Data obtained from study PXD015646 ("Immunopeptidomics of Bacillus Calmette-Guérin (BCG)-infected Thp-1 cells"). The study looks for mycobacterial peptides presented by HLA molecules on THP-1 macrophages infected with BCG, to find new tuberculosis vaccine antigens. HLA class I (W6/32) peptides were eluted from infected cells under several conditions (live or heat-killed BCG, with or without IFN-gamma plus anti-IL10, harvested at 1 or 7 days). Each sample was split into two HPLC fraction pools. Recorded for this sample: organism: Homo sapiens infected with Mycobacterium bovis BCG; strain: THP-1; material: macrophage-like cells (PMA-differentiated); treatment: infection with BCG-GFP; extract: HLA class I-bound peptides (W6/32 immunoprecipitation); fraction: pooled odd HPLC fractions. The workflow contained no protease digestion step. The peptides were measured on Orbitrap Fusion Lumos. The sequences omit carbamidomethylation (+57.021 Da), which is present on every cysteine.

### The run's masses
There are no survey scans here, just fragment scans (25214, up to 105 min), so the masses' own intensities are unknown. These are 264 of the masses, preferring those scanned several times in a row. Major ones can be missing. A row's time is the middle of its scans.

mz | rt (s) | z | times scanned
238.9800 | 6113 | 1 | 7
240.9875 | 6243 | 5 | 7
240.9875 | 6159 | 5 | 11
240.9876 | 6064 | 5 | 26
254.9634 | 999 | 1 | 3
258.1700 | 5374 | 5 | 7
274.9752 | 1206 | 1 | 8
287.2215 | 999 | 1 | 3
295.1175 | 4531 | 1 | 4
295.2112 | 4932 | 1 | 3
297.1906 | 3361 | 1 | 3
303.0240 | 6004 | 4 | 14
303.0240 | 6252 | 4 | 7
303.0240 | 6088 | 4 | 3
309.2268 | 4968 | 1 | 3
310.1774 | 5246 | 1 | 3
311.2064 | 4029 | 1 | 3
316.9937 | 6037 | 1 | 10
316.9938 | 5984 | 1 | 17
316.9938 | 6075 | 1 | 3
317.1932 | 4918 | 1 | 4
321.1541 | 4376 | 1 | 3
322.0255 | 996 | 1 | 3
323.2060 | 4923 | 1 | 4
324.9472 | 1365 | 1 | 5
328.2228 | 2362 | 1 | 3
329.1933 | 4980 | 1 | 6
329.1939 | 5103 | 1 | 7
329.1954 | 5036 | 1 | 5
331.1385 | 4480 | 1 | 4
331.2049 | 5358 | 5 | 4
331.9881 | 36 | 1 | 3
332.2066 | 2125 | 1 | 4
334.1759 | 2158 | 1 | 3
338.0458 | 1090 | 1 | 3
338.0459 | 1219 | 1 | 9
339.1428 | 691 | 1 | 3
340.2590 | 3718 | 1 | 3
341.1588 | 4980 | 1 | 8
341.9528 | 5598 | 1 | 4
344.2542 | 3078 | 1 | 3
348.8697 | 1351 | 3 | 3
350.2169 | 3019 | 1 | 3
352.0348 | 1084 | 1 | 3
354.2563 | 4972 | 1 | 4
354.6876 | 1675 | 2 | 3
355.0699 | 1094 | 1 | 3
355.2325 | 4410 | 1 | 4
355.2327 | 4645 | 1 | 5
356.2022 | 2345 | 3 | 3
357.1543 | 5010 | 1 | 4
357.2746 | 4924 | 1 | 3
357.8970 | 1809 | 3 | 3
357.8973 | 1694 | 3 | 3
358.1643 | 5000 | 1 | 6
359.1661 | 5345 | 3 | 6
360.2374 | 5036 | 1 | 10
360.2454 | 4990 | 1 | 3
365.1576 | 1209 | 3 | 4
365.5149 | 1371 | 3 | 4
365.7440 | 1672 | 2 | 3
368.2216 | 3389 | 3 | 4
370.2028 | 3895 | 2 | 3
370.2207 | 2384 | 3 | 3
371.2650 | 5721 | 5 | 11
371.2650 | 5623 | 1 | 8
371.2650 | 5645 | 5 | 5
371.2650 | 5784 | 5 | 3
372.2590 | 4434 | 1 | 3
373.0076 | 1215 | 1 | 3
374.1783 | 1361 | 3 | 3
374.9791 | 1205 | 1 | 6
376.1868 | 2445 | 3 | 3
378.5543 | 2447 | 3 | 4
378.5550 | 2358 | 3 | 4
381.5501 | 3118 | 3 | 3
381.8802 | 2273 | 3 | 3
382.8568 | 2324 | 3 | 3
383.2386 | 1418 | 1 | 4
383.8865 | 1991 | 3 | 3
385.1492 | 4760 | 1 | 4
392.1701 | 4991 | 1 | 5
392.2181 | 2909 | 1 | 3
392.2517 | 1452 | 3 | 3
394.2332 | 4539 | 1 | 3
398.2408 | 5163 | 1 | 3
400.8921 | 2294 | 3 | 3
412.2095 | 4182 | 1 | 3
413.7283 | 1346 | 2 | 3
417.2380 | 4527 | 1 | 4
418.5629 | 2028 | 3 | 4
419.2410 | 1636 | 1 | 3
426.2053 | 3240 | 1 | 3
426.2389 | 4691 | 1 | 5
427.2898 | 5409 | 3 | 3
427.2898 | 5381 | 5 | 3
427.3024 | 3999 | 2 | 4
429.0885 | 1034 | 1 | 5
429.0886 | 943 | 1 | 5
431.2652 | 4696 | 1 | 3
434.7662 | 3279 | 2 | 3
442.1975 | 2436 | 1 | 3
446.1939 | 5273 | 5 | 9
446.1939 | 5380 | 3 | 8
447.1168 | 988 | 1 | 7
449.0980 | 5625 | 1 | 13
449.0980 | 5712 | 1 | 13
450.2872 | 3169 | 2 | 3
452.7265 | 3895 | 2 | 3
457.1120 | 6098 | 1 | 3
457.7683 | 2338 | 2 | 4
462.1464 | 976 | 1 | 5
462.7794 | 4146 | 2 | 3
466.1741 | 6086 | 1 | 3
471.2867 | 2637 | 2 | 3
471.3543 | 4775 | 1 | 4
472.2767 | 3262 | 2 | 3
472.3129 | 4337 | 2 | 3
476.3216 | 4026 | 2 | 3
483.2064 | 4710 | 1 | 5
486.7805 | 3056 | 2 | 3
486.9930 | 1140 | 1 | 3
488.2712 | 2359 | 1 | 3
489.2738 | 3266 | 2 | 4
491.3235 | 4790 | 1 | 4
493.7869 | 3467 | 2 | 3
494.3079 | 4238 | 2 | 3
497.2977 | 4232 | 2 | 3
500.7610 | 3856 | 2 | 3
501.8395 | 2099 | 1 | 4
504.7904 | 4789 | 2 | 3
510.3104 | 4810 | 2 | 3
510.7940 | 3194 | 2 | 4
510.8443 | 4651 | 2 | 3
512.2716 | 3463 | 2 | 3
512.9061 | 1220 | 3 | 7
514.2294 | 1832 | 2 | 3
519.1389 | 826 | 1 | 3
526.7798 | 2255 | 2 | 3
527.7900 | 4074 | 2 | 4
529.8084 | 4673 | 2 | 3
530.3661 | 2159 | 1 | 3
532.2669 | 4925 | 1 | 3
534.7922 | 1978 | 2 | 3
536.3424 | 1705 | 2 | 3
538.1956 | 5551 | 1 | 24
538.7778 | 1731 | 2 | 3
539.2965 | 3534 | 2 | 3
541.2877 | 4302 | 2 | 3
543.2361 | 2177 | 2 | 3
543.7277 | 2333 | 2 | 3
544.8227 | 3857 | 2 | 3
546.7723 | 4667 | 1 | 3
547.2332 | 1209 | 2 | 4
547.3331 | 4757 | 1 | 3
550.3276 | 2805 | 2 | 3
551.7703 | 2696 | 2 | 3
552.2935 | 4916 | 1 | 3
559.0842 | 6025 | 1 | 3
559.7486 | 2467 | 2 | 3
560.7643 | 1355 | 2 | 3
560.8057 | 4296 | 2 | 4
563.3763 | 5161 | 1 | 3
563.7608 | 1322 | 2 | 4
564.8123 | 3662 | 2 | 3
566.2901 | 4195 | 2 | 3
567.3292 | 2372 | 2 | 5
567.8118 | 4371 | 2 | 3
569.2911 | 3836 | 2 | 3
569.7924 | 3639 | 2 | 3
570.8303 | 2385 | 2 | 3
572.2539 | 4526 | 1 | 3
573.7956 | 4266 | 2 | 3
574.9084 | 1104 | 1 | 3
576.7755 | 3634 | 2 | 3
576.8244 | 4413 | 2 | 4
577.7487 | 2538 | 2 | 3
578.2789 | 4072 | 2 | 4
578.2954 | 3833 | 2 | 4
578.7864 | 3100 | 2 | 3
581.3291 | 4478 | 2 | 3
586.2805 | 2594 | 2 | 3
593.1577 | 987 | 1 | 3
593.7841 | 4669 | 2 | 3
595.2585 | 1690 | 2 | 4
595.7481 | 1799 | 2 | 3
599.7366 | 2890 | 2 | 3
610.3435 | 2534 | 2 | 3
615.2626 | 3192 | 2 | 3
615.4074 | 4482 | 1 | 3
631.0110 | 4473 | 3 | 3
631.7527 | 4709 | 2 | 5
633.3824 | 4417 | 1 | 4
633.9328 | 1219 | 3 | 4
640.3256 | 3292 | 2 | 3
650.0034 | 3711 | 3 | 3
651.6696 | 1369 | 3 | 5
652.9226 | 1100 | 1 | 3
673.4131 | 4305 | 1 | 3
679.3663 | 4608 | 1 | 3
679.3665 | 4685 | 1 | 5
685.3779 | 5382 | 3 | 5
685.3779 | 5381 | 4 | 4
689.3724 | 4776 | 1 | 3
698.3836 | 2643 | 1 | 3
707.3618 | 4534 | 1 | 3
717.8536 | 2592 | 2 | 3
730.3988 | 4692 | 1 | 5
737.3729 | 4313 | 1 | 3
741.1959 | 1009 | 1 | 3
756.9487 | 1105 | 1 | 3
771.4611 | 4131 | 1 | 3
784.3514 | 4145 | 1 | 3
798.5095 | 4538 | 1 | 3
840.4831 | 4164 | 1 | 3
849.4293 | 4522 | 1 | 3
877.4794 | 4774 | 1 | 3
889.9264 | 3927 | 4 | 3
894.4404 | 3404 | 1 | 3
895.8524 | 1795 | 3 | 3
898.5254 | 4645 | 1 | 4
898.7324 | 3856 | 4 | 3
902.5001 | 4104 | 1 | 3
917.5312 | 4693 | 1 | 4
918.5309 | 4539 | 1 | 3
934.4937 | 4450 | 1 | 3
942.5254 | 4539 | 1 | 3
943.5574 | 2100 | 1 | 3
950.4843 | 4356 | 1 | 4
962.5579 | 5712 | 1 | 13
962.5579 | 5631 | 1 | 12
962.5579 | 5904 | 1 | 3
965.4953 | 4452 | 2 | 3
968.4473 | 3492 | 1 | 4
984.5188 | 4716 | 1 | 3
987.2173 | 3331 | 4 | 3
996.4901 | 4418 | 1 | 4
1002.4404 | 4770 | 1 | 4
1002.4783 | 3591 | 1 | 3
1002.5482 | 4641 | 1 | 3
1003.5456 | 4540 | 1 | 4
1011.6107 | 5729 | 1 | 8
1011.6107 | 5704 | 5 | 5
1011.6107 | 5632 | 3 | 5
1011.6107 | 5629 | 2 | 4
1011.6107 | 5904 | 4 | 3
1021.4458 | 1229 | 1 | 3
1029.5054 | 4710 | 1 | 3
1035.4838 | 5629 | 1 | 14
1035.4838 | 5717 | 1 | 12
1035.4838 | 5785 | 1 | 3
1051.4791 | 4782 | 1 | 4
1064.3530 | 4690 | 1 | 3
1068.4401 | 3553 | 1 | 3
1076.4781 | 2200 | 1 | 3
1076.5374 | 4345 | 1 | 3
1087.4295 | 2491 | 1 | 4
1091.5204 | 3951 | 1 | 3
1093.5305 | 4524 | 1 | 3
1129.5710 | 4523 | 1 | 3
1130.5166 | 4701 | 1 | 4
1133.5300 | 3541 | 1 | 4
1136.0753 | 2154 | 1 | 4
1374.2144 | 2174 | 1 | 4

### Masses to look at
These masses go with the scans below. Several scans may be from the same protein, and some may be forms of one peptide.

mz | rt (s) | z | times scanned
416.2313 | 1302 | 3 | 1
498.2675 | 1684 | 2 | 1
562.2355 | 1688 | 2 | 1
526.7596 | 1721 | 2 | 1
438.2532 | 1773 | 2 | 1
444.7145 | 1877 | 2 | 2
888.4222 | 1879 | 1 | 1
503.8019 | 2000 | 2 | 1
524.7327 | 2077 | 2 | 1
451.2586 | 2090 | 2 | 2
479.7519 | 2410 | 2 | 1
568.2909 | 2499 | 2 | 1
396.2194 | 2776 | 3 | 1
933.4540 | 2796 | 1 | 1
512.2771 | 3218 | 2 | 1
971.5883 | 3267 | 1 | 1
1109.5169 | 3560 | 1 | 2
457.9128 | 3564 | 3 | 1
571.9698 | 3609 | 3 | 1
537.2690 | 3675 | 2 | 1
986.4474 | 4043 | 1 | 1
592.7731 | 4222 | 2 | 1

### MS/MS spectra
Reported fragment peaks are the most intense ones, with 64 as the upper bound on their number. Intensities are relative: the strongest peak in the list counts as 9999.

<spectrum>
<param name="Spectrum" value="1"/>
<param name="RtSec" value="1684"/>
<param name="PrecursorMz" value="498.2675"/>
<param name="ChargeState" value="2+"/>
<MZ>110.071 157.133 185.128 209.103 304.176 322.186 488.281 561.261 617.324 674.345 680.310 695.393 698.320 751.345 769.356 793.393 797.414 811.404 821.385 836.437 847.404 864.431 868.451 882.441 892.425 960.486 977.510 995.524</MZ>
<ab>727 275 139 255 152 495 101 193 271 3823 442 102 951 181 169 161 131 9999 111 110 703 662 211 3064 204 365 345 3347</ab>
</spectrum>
Candidate: LAHGERAEL - 0.99
Ions assigned:
y4	488.28
y5	617.32
y6	674.35
y7	811.40
y8	882.44
b2	185.13
b3	322.19
b8	864.43
y7-H2O	793.39
b3-H2O	304.18
b8-NH3	847.40
a2	157.13
a8	836.44
parent	995.52
internal AH	209.10
imm(H)	110.07

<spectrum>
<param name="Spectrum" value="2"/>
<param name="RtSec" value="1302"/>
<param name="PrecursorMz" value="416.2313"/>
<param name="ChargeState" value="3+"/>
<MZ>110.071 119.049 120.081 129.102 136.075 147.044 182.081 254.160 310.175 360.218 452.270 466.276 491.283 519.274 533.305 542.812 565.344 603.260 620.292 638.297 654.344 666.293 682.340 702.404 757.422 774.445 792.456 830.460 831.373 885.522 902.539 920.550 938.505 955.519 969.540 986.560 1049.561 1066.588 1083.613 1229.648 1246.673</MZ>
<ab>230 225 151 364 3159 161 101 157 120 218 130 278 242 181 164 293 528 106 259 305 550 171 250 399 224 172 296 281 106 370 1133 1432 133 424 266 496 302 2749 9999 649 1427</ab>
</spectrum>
Candidate: YPRQHVRKY - 0.99
Ions assigned:
y1	182.08
y2	310.18
y3	466.28
y4	565.34
y5	702.40
y6	830.46
y7	986.56
y8	1083.61
b5	682.34
b8++	533.31
y7-NH3	969.54
y8-NH3	1066.59
a5	654.34
parent	1246.67
internal PR	254.16
internal PRQH	519.27
internal PRQHVR	774.45
imm(H)	110.07
imm(Y)	136.08

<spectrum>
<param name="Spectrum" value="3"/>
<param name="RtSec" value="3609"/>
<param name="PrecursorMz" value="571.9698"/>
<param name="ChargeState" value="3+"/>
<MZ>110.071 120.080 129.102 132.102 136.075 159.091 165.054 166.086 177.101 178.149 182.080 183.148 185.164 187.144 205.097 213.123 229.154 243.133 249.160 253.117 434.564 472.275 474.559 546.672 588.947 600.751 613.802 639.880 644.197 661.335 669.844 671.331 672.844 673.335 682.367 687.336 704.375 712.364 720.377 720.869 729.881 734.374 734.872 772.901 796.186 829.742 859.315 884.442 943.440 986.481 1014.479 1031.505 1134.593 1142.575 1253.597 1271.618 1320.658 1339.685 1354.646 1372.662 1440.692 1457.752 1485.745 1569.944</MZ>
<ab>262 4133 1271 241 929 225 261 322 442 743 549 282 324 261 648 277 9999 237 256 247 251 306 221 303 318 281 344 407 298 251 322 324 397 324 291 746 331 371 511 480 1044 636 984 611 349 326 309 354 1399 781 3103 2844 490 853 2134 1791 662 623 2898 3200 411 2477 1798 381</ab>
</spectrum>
Candidate: FGFYRSGQAKETIPL - 0.99
Ions assigned:
y1	132.10
y2	229.15
b2	205.10
b5	671.33
b8	943.44
b9	1014.48
b10	1142.58
b11	1271.62
b12	1372.66
b13	1485.75
b11-H2O	1253.60
b12-H2O	1354.65
b13-H2O++	734.37
a2	177.10
a9	986.48
a13	1457.75
internal KETI	472.28
imm(F)	120.08
imm(Y)	136.08
b13-H2O++ isotope	734.87

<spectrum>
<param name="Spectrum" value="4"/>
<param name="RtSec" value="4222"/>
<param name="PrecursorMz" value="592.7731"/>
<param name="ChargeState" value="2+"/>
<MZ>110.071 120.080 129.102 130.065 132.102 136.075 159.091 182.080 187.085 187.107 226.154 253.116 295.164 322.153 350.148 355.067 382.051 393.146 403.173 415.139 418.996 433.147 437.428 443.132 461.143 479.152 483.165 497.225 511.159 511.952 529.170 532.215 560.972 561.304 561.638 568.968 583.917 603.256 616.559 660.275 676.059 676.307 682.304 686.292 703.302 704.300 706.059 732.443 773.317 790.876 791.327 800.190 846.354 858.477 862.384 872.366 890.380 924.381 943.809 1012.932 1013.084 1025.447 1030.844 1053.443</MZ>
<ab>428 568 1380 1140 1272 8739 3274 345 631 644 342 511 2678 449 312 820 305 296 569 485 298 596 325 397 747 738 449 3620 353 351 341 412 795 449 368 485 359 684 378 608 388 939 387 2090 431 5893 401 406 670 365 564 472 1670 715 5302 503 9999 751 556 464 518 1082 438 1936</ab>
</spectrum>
Candidate: RMDEATWYL - 0.99
Ions assigned:
y1	132.10
y2	295.16
b3	403.17
b4	532.22
b5	603.26
b6	704.30
b7	890.38
b8	1053.44
b6-H2O	686.29
b7-H2O	872.37
a6	676.31
a7	862.38
a8	1025.45
internal WY-CO	322.15
internal WY	350.15
imm(Y)	136.08
imm(W)	159.09

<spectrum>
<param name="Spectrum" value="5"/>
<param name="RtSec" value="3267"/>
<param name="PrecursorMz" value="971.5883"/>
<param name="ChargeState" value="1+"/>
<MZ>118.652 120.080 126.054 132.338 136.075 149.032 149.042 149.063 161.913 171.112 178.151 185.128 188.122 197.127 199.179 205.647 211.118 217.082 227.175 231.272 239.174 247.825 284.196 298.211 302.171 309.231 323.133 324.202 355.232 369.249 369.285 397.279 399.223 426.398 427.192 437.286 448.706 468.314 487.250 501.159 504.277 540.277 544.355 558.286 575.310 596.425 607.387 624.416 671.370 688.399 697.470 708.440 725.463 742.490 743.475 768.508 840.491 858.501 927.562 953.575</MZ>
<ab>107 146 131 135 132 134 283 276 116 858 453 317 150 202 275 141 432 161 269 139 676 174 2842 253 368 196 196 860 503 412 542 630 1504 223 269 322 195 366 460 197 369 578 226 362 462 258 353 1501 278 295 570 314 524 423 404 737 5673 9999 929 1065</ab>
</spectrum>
Candidate: VAIIARTDL - 0.99
Ions assigned:
y4	504.28
y5	575.31
y6	688.40
b2	171.11
b3	284.20
b4	397.28
b5	468.31
b6	624.42
b7	725.46
b8	840.49
y4-NH3	487.25
y5-NH3	558.29
y6-NH3	671.37
b6-NH3	607.39
b7-NH3	708.44
a4	369.29
a6	596.43
a7	697.47
parent-H2O	953.58
internal AII	298.21
internal AIIA	369.25

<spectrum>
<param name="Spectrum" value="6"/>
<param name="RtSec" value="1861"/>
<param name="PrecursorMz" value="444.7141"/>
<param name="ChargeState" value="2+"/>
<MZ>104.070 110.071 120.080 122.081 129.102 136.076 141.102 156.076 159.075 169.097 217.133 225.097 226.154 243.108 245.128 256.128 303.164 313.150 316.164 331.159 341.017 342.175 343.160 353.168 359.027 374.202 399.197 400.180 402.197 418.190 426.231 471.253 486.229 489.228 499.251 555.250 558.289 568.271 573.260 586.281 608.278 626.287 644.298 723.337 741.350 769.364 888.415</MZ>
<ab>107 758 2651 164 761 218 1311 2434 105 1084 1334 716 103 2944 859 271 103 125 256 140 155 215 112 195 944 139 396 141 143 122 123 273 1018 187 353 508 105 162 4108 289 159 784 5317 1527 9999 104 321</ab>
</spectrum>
Candidate: FPASSGVSH - 0.99
Ions assigned:
y1	156.08
y2	243.11
y3	342.18
y4	399.20
y5	486.23
y6	573.26
y7	644.30
y8	741.35
b2	245.13
b3	316.16
y2-H2O	225.10
y6-H2O	555.25
y7-H2O	626.29
y8-H2O	723.34
a2	217.13
parent	888.42
internal PA-CO	141.10
internal AS	159.08
internal PA	169.10
internal PAS	256.13
internal SSGV	331.16
internal PASS	343.16
internal PASSG	400.18
internal PASSGV	499.25
imm(H)	110.07
imm(F)	120.08

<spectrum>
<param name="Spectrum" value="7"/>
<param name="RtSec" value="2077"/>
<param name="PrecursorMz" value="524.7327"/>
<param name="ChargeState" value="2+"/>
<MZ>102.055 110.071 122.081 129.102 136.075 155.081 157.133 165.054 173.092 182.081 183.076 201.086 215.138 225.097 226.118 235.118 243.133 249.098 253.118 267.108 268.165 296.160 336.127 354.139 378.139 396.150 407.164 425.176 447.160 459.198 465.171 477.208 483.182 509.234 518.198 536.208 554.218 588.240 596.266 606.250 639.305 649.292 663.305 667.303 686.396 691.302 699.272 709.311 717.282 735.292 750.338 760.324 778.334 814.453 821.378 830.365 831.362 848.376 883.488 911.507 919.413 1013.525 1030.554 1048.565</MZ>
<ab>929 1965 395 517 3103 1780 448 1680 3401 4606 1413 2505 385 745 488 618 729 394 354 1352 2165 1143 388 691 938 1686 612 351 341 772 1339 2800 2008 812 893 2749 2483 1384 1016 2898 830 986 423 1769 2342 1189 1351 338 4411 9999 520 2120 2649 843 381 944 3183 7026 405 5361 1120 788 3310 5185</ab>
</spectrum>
Candidate: EAIEEHSAY - 0.99
Ions assigned:
y1	182.08
y2	253.12
y4	477.21
y5	606.25
y6	735.29
y7	848.38
y8	919.41
b2	201.09
b6	709.31
y4-H2O	459.20
y5-H2O	588.24
y6-H2O	717.28
y7-H2O	830.37
b2-H2O	183.08
b3-H2O	296.16
b6-H2O	691.30
b7-H2O	778.33
a1	102.06
a2	173.09
internal IE-CO	215.14
internal HS	225.10
internal IE	243.13
internal EH-H2O	249.10
internal EH	267.11
internal EHS-H2O	336.13
internal EHS	354.14
internal EEH-H2O	378.14
internal EEH	396.15
internal EHSA	425.18
internal EEHS	483.18
internal IEEH	509.23
imm(H)	110.07
imm(Y)	136.08

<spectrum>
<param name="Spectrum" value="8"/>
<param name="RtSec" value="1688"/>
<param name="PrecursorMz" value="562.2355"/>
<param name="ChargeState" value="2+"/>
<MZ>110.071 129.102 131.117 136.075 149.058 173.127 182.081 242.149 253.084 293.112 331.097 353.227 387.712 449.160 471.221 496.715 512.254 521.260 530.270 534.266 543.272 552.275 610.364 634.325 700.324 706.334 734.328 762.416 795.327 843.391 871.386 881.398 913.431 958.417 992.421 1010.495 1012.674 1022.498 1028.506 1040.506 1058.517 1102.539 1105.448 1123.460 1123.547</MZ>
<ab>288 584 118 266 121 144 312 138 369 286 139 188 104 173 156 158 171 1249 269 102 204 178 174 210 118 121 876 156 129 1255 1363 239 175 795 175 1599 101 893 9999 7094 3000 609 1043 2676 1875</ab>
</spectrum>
Candidate: MPRDSFHSM(+15.99) - 0.90
Ions assigned:
y2	253.08
y8	992.42
y8++	496.72
b6	734.33
b7	871.39
b8	958.42
a6	706.33
a7	843.39
parent	1123.46
imm(H)	110.07

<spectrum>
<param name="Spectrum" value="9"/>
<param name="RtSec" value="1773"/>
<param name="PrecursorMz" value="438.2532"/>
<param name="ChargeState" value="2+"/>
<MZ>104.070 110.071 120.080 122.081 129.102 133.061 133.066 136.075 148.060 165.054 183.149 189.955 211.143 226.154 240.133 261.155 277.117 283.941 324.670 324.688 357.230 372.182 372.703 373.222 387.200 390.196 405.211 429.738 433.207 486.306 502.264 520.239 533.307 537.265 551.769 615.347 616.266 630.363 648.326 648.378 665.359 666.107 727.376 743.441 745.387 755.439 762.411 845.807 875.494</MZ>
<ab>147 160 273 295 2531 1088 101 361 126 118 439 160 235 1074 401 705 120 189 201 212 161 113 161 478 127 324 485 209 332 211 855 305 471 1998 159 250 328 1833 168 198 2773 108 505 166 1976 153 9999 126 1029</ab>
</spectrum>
Candidate: unassigned

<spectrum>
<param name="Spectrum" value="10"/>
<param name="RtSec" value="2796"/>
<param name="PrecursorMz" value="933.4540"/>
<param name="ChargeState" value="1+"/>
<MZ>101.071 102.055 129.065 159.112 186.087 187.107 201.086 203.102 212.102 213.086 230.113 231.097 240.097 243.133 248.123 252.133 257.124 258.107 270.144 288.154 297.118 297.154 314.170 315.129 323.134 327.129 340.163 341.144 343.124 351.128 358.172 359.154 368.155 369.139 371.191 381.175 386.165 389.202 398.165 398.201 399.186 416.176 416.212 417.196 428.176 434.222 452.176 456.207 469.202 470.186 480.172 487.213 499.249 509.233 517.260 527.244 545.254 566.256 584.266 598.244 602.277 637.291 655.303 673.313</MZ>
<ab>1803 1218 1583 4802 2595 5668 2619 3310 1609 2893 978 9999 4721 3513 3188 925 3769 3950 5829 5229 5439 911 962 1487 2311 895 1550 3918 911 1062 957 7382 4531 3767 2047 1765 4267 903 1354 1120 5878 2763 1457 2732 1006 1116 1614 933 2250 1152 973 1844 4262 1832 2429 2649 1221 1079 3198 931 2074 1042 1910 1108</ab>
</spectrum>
Candidate: SVTEQGAEL - 0.99
Ions assigned:
y4	389.20
y5	517.26
b2	187.11
b3	288.15
b4	417.20
b5	545.25
b6	602.28
b7	673.31
y2-H2O	243.13
y3-H2O	314.17
y4-H2O	371.19
y5-H2O	499.25
b4-H2O	399.19
b5-H2O	527.24
b6-H2O	584.27
b7-H2O	655.30
a2	159.11
internal GAE-H2O	240.10
internal QGA	257.12
internal GAE	258.11
internal EQG-H2O	297.12
internal EQG	315.13
internal TEQ-H2O	341.14
internal TEQ	359.15
internal EQGA	386.17
internal TEQG	416.18
imm(Q)	101.07
imm(E)	102.06

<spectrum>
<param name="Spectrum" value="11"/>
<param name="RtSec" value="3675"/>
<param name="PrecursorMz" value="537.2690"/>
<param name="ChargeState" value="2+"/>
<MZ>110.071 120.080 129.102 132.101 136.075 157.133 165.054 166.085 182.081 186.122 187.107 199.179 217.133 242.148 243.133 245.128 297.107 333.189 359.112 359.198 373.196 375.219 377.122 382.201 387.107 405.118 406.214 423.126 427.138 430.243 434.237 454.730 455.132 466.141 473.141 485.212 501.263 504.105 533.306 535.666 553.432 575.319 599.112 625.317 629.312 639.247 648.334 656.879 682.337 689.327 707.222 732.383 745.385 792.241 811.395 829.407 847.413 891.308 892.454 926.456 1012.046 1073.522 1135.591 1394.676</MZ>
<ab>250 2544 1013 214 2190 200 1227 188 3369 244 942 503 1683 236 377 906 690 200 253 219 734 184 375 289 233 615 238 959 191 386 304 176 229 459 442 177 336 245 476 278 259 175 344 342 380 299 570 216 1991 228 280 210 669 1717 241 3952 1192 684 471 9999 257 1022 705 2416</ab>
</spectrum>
Candidate: FPFNTSVVY - 0.80
Ions assigned:
y1	182.08
y6	682.34
y7	829.41
y8	926.46
b2	245.13
b8	892.45
y7-H2O	811.40
a2	217.13
parent	1073.52
internal SV	187.11
imm(F)	120.08
imm(Y)	136.08

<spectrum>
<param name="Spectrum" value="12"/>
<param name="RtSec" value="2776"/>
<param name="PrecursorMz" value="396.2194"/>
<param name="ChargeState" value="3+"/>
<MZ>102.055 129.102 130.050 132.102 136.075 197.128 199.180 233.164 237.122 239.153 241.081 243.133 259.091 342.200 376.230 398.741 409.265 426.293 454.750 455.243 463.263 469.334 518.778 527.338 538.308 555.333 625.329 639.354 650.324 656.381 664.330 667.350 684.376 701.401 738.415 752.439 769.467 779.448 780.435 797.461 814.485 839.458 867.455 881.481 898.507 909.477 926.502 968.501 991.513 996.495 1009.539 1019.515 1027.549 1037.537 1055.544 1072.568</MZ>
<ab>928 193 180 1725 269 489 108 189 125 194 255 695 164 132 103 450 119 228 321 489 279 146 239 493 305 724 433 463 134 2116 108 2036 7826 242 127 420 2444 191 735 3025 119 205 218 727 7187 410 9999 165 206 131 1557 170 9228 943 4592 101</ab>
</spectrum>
Candidate: RLREEIEEL - 0.99
Ions assigned:
y1	132.10
b3	426.29
b4	555.33
b5	684.38
b6	797.46
b7	926.50
b8	1055.54
y2-H2O	243.13
b3-NH3	409.27
b4-NH3	538.31
b5-NH3	667.35
b6-H2O	779.45
b6-NH3	780.44
b7-NH3	909.48
b7-H2O++	454.75
b7-NH3++	455.24
b8-H2O	1037.54
a4	527.34
a5	656.38
a6	769.47
a7	898.51
a8	1027.55
internal EE-H2O	241.08
internal EE	259.09
imm(E)	102.06

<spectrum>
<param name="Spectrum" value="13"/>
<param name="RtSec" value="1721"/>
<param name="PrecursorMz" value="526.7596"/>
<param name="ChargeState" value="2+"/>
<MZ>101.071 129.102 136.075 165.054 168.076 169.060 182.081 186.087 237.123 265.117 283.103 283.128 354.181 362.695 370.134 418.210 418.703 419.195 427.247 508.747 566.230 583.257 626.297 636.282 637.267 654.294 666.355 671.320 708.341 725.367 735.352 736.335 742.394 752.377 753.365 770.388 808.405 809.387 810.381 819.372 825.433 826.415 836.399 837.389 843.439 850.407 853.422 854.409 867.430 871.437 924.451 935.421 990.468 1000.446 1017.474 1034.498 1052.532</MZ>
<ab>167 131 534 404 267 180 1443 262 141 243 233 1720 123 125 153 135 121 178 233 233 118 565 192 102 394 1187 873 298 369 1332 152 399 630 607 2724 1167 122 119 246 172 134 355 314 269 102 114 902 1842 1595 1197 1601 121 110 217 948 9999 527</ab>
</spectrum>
Candidate: QGNSGRAVTY - 0.99
Ions assigned:
y1	182.08
y2	283.13
y6	666.36
y8	867.43
y9	924.45
b2	186.09
b7	671.32
b8	770.39
b9	871.44
y2-H2O	265.12
y8-NH3	850.41
b2-H2O	168.08
b2-NH3	169.06
b3-NH3	283.10
b4-NH3	370.13
b6-NH3	583.26
b7-NH3	654.29
b8-H2O	752.38
b8-NH3	753.37
b9-H2O	853.42
b9-NH3	854.41
a1	101.07
a8	742.39
a9	843.44
imm(Y)	136.08

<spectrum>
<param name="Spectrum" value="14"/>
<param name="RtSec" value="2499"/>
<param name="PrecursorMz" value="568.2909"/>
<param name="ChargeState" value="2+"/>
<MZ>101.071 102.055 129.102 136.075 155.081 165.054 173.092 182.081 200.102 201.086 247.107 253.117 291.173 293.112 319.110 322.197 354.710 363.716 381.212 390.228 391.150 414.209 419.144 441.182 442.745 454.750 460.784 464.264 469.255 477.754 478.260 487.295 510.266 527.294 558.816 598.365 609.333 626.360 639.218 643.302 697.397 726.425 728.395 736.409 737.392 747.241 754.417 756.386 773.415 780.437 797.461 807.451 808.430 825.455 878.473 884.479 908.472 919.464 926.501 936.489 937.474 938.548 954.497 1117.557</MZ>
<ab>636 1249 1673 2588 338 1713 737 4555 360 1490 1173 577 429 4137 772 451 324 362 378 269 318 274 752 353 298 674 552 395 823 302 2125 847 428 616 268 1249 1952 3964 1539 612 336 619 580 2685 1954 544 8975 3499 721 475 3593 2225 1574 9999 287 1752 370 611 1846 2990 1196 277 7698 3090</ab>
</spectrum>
Candidate: QERLVQAEY - 0.99
Ions assigned:
y1	182.08
y7	878.47
b3	414.21
b4	527.29
b5	626.36
b6	754.42
b7	825.46
b8	954.50
b8++	477.75
y2-H2O	293.11
b4-NH3	510.27
b5-NH3	609.33
b6-H2O	736.41
b6-NH3	737.39
b7-H2O	807.45
b7-NH3	808.43
b8-H2O	936.49
b8-NH3	937.47
a1	101.07
a5	598.37
a6	726.43
a7	797.46
a8	926.50
internal AE-CO	173.09
internal QA	200.10
internal AE	201.09
imm(E)	102.06
imm(Y)	136.08

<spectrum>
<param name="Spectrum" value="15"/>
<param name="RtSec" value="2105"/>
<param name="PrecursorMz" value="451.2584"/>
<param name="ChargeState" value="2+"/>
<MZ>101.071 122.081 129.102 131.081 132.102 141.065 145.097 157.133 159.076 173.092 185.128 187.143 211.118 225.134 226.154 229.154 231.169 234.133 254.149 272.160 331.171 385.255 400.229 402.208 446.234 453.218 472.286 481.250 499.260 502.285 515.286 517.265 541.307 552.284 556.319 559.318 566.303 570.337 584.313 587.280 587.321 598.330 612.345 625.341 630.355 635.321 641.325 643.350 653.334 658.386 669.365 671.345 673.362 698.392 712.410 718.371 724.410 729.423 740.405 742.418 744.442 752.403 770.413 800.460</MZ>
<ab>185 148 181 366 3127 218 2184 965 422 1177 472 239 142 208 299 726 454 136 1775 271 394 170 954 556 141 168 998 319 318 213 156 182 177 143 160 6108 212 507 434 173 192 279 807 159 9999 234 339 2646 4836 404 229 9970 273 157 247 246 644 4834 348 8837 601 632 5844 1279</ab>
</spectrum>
Candidate: TAARPSSVL - 0.99
Ions assigned:
y1	132.10
y2	231.17
y5	502.29
y6	658.39
y7	729.42
y8	800.46
b2	173.09
b4	400.23
b6	584.31
b7	671.35
b8	770.41
b6-H2O	566.30
b7-H2O	653.33
b8-H2O	752.40
a2	145.10
a6	556.32
a7	643.35
a8	742.42

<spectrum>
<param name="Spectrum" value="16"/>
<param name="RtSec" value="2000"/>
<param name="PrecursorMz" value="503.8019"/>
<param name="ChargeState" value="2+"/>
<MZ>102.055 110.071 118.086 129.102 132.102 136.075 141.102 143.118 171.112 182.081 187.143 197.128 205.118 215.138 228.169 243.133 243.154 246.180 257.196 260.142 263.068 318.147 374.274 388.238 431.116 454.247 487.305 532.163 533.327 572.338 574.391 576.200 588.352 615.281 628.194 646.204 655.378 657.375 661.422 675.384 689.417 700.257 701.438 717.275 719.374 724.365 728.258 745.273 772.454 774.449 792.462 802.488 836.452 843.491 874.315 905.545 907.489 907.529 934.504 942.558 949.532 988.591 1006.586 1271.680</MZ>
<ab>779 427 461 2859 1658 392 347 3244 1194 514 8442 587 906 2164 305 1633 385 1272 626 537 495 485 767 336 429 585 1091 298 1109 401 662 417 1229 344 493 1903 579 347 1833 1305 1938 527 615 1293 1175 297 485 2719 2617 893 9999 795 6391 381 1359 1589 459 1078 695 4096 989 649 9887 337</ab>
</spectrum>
Candidate: TIMKKVTSV - 0.99
Ions assigned:
y1	118.09
y2	205.12
y5	533.33
y6	661.42
y7	792.46
y8	905.55
b2	215.14
b6	701.44
b7	802.49
y7-H2O	774.45
b2-H2O	197.13
a2	187.14
internal MKK	388.24
internal MKKV	487.31

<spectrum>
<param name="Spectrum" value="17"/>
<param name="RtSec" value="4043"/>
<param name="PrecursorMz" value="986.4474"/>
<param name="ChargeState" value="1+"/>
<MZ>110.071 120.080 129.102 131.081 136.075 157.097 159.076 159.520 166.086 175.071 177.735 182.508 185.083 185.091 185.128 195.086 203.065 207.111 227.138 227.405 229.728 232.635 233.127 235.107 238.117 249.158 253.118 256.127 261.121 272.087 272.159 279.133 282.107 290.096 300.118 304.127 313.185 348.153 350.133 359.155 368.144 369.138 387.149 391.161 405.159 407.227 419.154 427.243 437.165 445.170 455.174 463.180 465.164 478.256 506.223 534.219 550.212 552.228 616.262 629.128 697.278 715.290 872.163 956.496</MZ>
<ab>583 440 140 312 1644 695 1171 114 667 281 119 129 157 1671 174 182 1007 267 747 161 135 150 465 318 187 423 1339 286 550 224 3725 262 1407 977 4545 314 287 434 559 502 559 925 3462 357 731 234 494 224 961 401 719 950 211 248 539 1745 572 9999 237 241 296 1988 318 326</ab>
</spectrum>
Candidate: SAIYPSDSF - 0.99
Ions assigned:
y1	166.09
y2	253.12
y3	368.14
y4	455.17
y5	552.23
y6	715.29
b2	159.08
b3	272.16
y2-H2O	235.11
y3-H2O	350.13
y4-H2O	437.17
y5-H2O	534.22
y6-H2O	697.28
a2	131.08
internal PS-CO	157.10
internal SD-CO	175.07
internal PS	185.09
internal AI	185.13
internal SD	203.07
internal YP-CO	233.13
internal YP	261.12
internal SDS-H2O	272.09
internal PSD-H2O	282.11
internal SDS	290.10
internal PSD	300.12
internal YPS	348.15
internal PSDS	387.15
internal YPSD	463.18
imm(F)	120.08
imm(Y)	136.08

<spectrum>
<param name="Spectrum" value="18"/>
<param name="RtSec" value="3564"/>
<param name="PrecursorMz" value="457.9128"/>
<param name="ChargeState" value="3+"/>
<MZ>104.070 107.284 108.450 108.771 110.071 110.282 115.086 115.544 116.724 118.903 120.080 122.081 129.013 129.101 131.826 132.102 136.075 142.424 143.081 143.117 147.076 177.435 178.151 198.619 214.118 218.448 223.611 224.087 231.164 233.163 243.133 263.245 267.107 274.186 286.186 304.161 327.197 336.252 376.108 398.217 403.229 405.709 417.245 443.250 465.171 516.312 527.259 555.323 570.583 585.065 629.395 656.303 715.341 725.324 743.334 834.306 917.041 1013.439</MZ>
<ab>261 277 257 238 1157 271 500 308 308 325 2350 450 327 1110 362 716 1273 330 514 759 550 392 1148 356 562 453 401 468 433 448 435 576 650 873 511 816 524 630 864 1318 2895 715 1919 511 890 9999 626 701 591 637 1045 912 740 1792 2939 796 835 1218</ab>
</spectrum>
Candidate: FLHEESILERV - 0.99
Ions assigned:
y2	274.19
y3	403.23
y4	516.31
y5	629.40
b3	398.22
b4	527.26
b5	656.30
b6	743.33
b6-H2O	725.32
a2	233.16
a6	715.34
internal LE	243.13
internal HE	267.11
internal ESIL	443.25
imm(H)	110.07
imm(F)	120.08

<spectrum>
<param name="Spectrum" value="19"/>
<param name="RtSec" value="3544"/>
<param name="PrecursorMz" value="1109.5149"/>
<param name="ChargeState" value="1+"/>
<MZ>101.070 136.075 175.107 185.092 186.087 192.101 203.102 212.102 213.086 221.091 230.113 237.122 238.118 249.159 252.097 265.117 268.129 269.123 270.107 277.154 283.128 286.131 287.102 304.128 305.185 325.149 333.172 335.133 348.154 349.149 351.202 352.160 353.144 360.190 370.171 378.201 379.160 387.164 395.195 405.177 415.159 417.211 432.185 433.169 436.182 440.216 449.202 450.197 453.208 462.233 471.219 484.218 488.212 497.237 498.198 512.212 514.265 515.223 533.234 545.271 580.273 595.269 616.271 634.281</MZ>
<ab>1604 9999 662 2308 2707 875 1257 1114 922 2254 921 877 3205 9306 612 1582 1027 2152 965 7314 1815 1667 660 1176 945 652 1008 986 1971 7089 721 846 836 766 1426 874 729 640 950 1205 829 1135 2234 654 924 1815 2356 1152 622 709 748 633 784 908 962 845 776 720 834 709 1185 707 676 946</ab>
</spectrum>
Candidate: YLYGQTTTY - 0.99
Ions assigned:
y2	283.13
b2	277.15
b3	440.22
b4	497.24
y2-H2O	265.12
y5-H2O	595.27
a2	249.16
internal YGQ	349.15
internal YGQT	450.20
internal LYGQ	462.23
imm(Q)	101.07
imm(Y)	136.08

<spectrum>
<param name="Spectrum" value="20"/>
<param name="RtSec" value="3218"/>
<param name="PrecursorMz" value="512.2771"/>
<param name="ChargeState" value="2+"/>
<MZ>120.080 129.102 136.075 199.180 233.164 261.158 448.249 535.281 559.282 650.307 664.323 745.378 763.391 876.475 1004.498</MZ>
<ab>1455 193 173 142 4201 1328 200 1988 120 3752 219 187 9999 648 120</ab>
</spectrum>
Candidate: FIIDSSRSV - 0.99
Ions assigned:
y4	448.25
y5	535.28
y6	650.31
y7	763.39
y8	876.48
b2	261.16
y7-H2O	745.38
a2	233.16
imm(F)	120.08

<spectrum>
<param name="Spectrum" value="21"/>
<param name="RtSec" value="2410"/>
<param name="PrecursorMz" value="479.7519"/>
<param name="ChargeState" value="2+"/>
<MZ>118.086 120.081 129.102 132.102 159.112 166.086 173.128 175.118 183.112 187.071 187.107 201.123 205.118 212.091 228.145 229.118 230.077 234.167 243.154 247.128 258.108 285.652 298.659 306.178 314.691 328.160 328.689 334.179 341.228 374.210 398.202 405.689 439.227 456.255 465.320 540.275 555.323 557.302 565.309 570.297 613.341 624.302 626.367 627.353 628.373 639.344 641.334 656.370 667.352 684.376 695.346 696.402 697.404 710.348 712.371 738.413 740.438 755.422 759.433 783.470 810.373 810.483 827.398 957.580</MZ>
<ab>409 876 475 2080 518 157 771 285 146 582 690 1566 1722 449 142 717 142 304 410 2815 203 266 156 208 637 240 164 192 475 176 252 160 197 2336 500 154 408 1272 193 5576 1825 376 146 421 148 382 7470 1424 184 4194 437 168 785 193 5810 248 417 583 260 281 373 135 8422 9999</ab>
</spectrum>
Candidate: RAIDNAADL - 0.99
Ions assigned:
y1	132.10
y2	247.13
b2	228.15
b3	341.23
b4	456.26
b5	570.30
b5++	285.65
b6	641.33
b7	712.37
b8	827.40
y2-H2O	229.12
b4-NH3	439.23
b6-NH3	624.30
b7-NH3	695.35
b8-NH3	810.37
b8-NH3++	405.69
a6	613.34
a7	684.38
internal AD	187.07
internal DN	230.08
internal AAD	258.11

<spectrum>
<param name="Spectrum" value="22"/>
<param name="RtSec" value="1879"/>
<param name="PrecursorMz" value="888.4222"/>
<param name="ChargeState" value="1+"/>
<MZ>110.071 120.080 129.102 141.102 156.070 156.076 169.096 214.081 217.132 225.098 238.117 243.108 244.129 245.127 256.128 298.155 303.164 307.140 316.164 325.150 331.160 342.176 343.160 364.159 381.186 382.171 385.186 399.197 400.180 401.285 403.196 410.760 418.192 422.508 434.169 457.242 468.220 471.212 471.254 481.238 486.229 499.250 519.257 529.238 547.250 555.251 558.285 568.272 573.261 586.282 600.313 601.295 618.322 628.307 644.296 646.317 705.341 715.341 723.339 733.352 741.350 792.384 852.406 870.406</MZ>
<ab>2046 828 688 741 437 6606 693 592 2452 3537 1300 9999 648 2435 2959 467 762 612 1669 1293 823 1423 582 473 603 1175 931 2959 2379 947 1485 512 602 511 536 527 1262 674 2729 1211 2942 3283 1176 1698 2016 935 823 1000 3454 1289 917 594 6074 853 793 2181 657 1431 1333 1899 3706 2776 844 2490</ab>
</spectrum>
Same neutral mass as scan 6, at another charge and at about the same time. Shared peaks include scan 6's y1, y2, y3, y4, y5, y6, y7 and y8.
Candidate: FPASSGVSH - 0.99
Ions assigned:
y1	156.08
y2	243.11
y3	342.18
y4	399.20
y5	486.23
y6	573.26
y7	644.30
y8	741.35
b2	245.13
b3	316.16
b4	403.20
b6	547.25
b7	646.32
b8	733.35
y2-H2O	225.10
y4-H2O	381.19
y5-H2O	468.22
y6-H2O	555.25
y8-H2O	723.34
b4-H2O	385.19
b6-H2O	529.24
b7-H2O	628.31
b8-H2O	715.34
a2	217.13
a6	519.26
a7	618.32
parent-H2O	870.41
internal PA-CO	141.10
internal PA	169.10
internal PAS-H2O	238.12
internal SGV	244.13
internal PAS	256.13
internal SSGV	331.16
internal PASS	343.16
internal PASSG	400.18
internal PASSGV	499.25
imm(H)	110.07
imm(F)	120.08

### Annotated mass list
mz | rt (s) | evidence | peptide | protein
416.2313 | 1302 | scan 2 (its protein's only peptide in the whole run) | YPRQHVRKY | HYCC1 (rests on one peptide)
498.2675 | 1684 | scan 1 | LAHGERAEL | PSMD2
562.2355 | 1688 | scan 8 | MPRDSFHSM(+15.99) | MAP3K11
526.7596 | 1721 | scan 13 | QGNSGRAVTY | PLAUR
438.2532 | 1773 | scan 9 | unlabelled | -
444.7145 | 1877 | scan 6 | FPASSGVSH | MCM3AP
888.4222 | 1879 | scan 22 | FPASSGVSH | MCM3AP
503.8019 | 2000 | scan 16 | TIMKKVTSV | SIAE
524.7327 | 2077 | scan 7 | EAIEEHSAY | OSBPL1A
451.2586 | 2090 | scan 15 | TAARPSSVL | SZT2
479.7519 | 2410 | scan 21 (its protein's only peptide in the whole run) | RAIDNAADL | SNX8 (rests on one peptide)
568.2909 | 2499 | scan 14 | QERLVQAEY | PPT1
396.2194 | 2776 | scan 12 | RLREEIEEL | MLXIP (or a close relative)
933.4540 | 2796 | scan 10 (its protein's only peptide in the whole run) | SVTEQGAEL | YWHAZ (rests on one peptide)
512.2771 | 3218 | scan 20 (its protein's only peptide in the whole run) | FIIDSSRSV | MATN2 (or a close relative) (rests on one peptide)
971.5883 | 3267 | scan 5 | VAIIARTDL | IMPDH2 (or a close relative)
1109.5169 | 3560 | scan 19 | YLYGQTTTY | TOP2A
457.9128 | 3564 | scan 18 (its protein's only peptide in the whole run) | FLHEESILERV | MLH1 (rests on one peptide)
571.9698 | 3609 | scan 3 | FGFYRSGQAKETIPL | PPT1
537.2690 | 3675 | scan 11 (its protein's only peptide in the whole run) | FPFNTSVVY (uncertain) | F8, if the peptide is right (rests on one peptide)
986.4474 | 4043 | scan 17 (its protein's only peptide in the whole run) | SAIYPSDSF | ARHGEF2 (rests on one peptide)
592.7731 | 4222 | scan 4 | RMDEATWYL | MAP3K11

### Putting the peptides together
- Scans 3 and 14: 2 peptides of Palmitoyl-protein thioesterase 1 (PPT1, P50897, Homo sapiens). These scans cover residues 177-185 and 244-258 of its 306 residues.
- Scans 4 and 8: 2 peptides of Mitogen-activated protein kinase kinase kinase 11 (MAP3K11, Q16584, Homo sapiens). These scans cover residues 387-395 and 584-592 of its 847 residues.